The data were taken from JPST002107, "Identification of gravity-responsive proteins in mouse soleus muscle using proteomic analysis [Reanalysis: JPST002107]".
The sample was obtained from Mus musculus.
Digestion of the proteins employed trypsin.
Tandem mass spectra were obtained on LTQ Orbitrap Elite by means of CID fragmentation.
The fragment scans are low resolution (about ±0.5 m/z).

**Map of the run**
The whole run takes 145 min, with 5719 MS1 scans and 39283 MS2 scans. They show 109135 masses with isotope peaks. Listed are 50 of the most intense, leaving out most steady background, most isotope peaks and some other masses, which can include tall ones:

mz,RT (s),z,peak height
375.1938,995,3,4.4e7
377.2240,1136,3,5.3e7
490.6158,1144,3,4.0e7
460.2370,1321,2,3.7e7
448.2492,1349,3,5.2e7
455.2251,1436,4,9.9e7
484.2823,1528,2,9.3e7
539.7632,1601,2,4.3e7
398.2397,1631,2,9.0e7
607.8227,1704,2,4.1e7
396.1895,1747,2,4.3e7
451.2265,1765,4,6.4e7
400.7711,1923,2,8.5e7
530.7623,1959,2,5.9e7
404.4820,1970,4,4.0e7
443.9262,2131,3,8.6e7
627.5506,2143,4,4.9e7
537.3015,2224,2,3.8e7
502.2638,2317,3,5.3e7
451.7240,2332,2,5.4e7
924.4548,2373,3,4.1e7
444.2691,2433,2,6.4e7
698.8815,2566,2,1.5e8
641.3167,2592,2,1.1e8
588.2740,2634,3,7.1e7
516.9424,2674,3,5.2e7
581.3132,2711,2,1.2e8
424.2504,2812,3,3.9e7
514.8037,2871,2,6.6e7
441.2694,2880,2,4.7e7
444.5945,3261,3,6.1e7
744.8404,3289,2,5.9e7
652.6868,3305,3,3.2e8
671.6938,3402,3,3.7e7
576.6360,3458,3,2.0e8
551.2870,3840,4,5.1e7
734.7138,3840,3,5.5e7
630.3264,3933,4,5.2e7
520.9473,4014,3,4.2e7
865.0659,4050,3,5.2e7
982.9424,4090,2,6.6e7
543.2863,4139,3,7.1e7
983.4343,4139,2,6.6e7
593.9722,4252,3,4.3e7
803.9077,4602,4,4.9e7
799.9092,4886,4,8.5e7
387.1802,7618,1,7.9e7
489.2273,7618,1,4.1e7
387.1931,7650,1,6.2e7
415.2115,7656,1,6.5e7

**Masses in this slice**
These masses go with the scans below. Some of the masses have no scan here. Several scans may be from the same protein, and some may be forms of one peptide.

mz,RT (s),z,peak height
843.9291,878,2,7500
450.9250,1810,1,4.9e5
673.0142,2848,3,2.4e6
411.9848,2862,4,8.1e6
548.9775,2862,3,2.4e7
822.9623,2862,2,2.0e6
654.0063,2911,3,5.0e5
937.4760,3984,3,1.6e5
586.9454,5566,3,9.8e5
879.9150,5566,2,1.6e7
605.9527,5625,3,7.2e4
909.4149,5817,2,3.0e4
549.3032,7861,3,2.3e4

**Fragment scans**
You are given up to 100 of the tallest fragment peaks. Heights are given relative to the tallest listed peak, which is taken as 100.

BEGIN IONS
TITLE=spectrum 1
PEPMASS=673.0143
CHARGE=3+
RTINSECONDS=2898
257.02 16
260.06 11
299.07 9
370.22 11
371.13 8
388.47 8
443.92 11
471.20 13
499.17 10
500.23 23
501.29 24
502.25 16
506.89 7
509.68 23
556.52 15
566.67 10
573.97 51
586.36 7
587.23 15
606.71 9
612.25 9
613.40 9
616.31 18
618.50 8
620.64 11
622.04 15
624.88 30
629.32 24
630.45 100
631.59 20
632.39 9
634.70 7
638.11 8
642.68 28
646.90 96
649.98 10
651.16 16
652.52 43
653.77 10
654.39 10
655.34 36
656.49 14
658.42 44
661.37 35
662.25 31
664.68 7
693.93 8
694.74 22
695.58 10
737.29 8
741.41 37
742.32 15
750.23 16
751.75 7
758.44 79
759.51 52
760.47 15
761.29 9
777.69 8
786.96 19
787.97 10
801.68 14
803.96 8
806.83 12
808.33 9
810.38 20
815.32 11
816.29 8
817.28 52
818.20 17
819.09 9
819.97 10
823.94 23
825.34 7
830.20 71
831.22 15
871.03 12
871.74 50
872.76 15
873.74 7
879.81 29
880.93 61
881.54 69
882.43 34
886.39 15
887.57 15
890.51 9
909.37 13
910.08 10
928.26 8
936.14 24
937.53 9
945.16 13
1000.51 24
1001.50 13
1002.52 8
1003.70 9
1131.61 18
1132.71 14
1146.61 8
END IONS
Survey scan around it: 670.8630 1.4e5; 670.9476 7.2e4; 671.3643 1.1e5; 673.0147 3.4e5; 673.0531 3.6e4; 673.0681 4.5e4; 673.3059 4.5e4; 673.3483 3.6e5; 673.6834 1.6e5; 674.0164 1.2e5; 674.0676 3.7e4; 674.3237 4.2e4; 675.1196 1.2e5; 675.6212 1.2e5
Labelled peaks:
260.06  y2+
501.29  y4+
871.74  y7+
1000.51  y8+
1131.61  y9+
566.67  y9++
506.89  y12+++
817.28  y13++
880.93  y14++
945.16  y15++
257.02  b2+
500.23  b4+
629.32  b5+
886.39  b7+
443.92  b7++
1146.61  b9+
573.97  b9++
815.32  b13++
370.22  y3-H2O+
613.40  y5-NH3+
612.25  b5-NH3+ or y5-H2O+
694.74  b11++ or y11++
741.41  b6-NH3+ or y6-NH3+
758.44  y6+ or b6+
936.14  b15++ or y15-H2O++
872.76  y7+ isotope
1001.50  y8+ isotope
1132.71  y9+ isotope
Putative peptide: [Carbamidomethyl]-AQKDEEKMEIQEIQLK, probability 70%; else AQK[Carbamidomethyl]DEEKMEIQEIQLK, probability 5%; else anything else, probability 25%

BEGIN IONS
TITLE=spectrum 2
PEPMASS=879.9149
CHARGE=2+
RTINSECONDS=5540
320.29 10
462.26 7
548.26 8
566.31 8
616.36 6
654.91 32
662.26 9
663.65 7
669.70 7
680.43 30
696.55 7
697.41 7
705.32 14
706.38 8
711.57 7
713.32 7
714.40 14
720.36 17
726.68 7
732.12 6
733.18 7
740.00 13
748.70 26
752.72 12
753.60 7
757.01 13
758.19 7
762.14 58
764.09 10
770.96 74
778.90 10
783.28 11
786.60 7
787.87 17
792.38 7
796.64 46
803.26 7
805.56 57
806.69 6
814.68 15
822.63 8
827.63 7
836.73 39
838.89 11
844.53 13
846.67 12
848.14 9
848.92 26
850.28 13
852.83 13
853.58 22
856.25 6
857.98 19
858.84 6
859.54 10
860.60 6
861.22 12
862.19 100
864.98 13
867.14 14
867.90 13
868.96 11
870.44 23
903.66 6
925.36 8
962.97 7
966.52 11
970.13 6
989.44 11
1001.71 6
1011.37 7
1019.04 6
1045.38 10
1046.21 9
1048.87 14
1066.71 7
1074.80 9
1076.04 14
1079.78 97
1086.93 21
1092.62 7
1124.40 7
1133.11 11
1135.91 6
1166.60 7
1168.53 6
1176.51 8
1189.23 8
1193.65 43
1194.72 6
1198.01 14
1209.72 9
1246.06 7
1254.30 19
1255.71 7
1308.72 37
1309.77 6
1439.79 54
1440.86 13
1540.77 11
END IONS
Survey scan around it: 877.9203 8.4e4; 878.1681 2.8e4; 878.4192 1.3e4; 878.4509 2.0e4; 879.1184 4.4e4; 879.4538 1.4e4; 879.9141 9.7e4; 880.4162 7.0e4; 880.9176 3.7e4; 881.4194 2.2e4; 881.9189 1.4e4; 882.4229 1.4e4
Labelled peaks:
320.29  y3+
566.31  y5+
680.43  y6+
1001.71  y9+
787.87  y14++
844.53  y15++
966.52  b9+
1079.78  b10+
1193.65  b11+
1308.72  b12+
654.91  b12++
1439.79  b13+
1540.77  b14+
770.96  b14++
814.68  b15++
548.26  y5-H2O+
1194.72  b11+ isotope
1309.77  b12+ isotope
1440.86  b13+ isotope
Putative peptide: AISEELDHALNDMTSI, probability 99%

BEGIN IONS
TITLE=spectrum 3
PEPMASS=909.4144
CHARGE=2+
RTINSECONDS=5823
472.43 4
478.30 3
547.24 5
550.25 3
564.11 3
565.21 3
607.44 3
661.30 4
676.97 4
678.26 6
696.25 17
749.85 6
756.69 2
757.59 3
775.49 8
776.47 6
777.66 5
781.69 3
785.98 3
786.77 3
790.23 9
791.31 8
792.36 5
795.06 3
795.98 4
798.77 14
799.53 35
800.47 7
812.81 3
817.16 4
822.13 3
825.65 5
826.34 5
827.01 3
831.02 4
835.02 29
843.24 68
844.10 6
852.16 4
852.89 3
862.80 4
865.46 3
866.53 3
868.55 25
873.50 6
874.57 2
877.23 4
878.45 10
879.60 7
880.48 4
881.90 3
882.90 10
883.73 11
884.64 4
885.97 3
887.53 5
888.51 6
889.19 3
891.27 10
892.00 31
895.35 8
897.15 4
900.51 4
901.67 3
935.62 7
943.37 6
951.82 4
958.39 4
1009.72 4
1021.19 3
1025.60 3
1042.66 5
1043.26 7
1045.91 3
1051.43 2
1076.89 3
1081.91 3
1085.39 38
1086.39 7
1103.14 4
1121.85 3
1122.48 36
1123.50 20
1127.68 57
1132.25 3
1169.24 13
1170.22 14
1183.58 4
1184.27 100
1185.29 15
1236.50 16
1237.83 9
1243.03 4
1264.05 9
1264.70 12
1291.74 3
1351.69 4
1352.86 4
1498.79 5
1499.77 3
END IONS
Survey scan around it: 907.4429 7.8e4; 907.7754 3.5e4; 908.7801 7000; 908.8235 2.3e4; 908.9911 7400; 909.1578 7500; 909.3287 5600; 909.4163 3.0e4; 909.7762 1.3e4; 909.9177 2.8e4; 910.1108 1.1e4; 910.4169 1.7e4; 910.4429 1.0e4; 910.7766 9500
Labelled peaks:
696.25  y6+
1122.48  b10+
1236.50  b11+
1351.69  b12+
678.26  y6-H2O+
1123.50  b10+ isotope
1352.86  b12+ isotope
Putative peptide: [Carbamyl]-AISEELDHALNDM[Oxidation]TSI, probability 85%; else anything else, probability 15%

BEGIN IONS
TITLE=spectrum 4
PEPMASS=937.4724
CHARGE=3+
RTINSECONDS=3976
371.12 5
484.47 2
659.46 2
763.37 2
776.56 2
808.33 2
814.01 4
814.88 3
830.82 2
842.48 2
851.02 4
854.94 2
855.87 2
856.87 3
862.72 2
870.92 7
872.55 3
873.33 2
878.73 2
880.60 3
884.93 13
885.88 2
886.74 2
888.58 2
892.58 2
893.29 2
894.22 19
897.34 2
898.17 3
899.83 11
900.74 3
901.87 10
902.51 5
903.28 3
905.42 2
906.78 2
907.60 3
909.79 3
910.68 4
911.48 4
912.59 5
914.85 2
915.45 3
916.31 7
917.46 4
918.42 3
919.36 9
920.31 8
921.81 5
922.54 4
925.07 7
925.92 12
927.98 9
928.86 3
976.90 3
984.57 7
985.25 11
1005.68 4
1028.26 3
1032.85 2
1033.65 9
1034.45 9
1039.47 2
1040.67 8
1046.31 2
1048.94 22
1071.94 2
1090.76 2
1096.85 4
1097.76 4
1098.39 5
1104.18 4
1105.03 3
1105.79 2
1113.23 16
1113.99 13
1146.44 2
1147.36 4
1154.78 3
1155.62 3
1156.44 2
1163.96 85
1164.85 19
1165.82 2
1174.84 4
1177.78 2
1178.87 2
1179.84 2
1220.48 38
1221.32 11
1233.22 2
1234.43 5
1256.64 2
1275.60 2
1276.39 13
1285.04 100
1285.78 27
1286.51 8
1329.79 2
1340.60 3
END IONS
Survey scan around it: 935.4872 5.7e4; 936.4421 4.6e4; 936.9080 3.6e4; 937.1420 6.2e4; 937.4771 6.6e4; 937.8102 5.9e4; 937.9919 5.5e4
Labelled peaks:
927.98  y15++
984.57  y16++
1048.94  y17++
1163.96  y19++
1220.48  y20++
1285.04  y21++
899.83  y22+++
371.12  b3+
1276.39  y21-H2O++
919.36  y15-H2O++ or y15-NH3++
Putative peptide: IQEITEQ[Deamidated]LDITTSEYEKEKLNER, probability 90%

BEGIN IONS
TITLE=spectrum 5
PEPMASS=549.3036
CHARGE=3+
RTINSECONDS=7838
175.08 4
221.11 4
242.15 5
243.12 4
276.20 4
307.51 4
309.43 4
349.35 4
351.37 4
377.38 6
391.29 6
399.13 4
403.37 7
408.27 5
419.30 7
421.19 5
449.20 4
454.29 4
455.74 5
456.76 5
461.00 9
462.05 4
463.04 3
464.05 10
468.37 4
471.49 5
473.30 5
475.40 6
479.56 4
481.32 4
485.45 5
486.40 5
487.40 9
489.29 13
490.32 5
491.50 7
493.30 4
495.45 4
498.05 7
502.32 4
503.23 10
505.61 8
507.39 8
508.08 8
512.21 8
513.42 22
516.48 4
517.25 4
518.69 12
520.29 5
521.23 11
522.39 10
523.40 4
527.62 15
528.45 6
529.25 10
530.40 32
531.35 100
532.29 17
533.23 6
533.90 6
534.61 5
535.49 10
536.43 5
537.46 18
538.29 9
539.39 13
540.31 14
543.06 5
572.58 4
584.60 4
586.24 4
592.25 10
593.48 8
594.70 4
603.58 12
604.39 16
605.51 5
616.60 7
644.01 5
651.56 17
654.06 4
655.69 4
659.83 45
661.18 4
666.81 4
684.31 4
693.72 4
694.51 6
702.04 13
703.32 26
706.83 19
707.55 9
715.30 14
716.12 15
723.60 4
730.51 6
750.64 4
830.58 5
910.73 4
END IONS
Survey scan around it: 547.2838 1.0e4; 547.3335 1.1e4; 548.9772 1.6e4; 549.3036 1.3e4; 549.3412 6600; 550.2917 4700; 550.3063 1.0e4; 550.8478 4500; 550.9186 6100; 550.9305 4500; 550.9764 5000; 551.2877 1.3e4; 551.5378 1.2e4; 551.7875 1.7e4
Labelled peaks:
530.40  y9++
651.56  y11++
716.12  y12++
521.23  y9-H2O++
706.83  y12-H2O++
702.04  b6+ or y6+
Putative peptide: SKQ[Deamidated]LEDELVSLQKK, probability 55%; else SKQLEDELVSLQ[Deamidated]KK, probability 20%; else SKQLEDELVSLQKK at M+1, probability 10%; else anything else, probability 15%

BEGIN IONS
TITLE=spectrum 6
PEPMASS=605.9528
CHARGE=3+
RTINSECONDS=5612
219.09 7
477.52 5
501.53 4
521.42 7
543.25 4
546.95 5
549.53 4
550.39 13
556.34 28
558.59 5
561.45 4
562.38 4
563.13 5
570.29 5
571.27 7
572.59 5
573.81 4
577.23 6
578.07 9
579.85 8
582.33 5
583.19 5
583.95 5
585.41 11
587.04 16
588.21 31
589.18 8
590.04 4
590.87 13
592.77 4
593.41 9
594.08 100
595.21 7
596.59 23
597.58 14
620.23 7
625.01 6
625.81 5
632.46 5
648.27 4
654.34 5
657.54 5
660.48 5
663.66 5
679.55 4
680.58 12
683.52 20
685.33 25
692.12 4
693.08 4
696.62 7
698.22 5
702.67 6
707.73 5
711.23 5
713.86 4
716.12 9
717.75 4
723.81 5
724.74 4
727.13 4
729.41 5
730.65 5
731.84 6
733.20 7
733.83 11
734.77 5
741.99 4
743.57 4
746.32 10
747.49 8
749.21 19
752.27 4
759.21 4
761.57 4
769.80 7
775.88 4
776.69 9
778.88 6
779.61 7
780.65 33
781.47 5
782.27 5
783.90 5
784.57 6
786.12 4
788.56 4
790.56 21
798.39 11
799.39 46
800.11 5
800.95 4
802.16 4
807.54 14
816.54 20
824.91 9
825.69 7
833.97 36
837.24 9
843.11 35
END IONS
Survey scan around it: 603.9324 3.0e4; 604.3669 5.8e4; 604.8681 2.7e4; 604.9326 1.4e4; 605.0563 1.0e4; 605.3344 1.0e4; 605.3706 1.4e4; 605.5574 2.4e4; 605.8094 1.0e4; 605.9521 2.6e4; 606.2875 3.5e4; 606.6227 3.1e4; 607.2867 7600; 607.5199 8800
Labelled peaks: no assignments
Putative peptide: unidentified

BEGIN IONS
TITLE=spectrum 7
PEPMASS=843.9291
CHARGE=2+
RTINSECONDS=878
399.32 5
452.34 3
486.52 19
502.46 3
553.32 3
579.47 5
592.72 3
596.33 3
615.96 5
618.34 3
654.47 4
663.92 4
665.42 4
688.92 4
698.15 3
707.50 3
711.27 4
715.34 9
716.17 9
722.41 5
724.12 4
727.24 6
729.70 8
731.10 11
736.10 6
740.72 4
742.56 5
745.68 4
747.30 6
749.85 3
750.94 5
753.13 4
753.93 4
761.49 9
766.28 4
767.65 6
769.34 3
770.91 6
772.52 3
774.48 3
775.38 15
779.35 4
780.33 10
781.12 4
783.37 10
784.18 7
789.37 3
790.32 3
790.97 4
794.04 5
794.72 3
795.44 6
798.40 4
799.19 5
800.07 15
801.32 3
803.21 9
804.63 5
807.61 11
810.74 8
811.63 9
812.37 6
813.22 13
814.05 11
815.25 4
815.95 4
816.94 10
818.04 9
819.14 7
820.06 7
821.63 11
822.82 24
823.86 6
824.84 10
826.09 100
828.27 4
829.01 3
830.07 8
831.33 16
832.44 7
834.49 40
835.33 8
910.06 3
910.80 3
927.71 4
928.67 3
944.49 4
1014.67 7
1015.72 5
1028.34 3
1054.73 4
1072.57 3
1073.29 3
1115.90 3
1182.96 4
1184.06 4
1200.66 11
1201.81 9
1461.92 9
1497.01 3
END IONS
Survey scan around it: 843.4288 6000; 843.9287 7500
Labelled peaks:
486.52  y4+
742.56  y6+
927.71  y8+
1014.67  y9+
1461.92  y14+
775.38  y15++
399.32  b4+
944.49  b10+
1072.57  b11+
1200.66  b12+
452.34  b5-H2O+
553.32  b6-H2O+
654.47  b7-H2O+
798.40  b9-H2O+
834.49  precursor-H2O++
1015.72  y9+ isotope
1201.81  b12+ isotope
Putative peptide: HSSSATTSGQQKPLEK at M+1, probability 99%

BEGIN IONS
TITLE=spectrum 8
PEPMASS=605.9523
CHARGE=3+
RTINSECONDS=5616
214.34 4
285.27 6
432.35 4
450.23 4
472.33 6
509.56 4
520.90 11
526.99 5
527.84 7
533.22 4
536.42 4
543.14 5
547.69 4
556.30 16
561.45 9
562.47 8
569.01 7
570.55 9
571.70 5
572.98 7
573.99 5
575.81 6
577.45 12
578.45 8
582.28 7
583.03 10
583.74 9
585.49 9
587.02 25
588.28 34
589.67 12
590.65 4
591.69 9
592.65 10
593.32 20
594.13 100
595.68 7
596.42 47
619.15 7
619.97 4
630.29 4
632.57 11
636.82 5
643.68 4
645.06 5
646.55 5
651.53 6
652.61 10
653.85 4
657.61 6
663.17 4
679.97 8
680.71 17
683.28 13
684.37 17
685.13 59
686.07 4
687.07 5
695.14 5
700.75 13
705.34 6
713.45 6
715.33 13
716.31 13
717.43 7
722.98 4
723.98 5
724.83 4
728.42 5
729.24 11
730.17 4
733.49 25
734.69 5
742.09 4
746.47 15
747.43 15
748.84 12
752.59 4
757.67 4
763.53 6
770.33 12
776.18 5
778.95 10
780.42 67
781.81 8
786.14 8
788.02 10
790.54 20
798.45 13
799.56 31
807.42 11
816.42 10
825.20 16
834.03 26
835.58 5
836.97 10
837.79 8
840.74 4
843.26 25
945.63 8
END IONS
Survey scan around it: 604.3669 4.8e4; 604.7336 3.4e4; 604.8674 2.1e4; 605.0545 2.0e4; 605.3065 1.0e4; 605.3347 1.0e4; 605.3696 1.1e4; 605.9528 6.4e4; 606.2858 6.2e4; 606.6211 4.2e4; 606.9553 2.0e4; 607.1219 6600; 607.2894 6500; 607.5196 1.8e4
Labelled peaks:
680.71  y6+
788.02  y14++
700.75  b6+
799.56  b14++
843.26  b15++
Putative peptide: [Carbamidomethyl]-AISEELDHALNDMTSI, probability 35%; else anything else, probability 65%

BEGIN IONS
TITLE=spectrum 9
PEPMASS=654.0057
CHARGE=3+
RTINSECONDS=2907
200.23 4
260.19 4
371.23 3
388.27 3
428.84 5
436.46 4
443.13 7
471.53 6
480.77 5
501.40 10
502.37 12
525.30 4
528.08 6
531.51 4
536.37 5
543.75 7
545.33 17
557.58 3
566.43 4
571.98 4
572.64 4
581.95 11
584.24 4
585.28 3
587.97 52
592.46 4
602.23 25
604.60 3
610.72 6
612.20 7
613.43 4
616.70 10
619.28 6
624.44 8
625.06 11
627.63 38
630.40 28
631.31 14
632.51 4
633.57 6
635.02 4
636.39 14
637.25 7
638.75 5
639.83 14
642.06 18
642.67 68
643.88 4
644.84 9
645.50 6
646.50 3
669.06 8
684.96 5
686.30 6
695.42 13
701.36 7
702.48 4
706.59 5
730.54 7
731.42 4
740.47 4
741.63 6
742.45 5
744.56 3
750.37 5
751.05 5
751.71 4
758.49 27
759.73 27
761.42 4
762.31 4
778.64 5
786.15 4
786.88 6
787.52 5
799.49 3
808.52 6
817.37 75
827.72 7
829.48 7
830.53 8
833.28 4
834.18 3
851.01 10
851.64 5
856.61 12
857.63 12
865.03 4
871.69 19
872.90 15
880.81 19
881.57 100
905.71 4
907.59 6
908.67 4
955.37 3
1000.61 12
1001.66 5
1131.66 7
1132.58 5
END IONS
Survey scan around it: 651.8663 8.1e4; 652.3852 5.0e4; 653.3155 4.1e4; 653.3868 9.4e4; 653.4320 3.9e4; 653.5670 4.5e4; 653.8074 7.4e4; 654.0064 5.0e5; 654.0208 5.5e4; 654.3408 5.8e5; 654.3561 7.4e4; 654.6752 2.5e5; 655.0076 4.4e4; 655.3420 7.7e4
Labelled peaks:
260.19  y2+
388.27  y3+
501.40  y4+
758.49  y6+
871.69  y7+
1000.61  y8+
1131.66  y9+
759.73  y12++
817.37  y13++
880.81  y14++
587.97  y14+++
200.23  b2+
443.13  b4+
701.36  b6+
829.48  b7+
602.23  b10++
851.01  b14++
545.33  b9++ or y13+++
630.40  y5+ or y10++
702.48  b6+ isotope
1001.66  y8+ isotope
1132.58  y9+ isotope
Putative peptide: AQKDEEKMEIQEIQLK, probability 99%

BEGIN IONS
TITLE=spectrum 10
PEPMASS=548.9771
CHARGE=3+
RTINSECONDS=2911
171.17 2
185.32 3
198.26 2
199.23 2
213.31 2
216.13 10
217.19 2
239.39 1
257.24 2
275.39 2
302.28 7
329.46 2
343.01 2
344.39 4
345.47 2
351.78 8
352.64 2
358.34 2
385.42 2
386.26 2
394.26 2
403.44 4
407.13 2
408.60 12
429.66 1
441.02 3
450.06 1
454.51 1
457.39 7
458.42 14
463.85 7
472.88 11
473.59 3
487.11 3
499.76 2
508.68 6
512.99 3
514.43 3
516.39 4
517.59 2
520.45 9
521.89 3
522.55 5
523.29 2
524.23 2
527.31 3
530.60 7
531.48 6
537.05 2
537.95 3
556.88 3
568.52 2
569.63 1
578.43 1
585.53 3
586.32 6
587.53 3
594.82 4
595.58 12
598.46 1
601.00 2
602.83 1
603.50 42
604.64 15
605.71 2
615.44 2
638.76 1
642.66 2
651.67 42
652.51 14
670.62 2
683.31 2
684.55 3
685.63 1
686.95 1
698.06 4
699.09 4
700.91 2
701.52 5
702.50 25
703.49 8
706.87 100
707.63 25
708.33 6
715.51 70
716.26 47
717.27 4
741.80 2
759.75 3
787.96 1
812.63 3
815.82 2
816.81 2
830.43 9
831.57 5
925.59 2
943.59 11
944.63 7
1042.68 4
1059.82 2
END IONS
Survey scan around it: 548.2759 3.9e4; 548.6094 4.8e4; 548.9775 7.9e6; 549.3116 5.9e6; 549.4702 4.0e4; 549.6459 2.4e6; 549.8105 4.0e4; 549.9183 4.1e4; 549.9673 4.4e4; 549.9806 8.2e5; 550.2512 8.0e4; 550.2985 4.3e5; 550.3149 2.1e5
Labelled peaks:
403.44  y3+
516.39  y4+
603.50  y5+
302.28  y5++
702.50  y6+
408.60  y7++
472.88  y8++
651.67  y11++
715.51  y12++
520.45  y13+++
216.13  b2+
344.39  b3+
457.39  b4+
701.52  b6+
830.43  b7+
943.59  b8+
1042.68  b9+
386.26  y3-NH3+
198.26  b2-H2O+
604.64  y5+ isotope
703.49  y6+ isotope
831.57  b7+ isotope
Putative peptide: SKQLEDELVSLQKK, probability 99%

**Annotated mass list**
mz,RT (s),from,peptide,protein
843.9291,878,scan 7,HSSSATTSGQQKPLEK at M+1,Synm
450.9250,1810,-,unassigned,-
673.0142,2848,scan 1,[Carbamidomethyl]-AQKDEEKMEIQEIQLK (uncertain),"Tpm1, if the peptide is right"
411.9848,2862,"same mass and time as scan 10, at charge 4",SKQLEDELVSLQKK,Tpm1
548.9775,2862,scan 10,SKQLEDELVSLQKK,Tpm1
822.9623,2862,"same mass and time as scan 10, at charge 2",SKQLEDELVSLQKK,Tpm1
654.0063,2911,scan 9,AQKDEEKMEIQEIQLK,Tpm1
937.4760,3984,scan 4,IQEITEQ[Deamidated]LDITTSEYEKEKLNER,Hspd1
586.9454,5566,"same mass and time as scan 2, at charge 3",AISEELDHALNDMTSI,Tpm1
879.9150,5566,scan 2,AISEELDHALNDMTSI,Tpm1
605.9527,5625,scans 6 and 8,[Carbamidomethyl]-AISEELDHALNDMTSI (only a guess),"Tpm1, if the peptide is right"
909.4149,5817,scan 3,[Carbamyl]-AISEELDHALNDM[Oxidation]TSI,Tpm1
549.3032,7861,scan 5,SKQ[Deamidated]LEDELVSLQKK (modification uncertain),Tpm1

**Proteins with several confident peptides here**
- Scans 2, 3, 5, 9 and 10: 3 peptides of Tropomyosin alpha-1 chain (Tpm1, P58771). These scans cover residues 36-49, 134-149 and 269-284 of its 284 residues. Scans 1 and 8 may belong here too.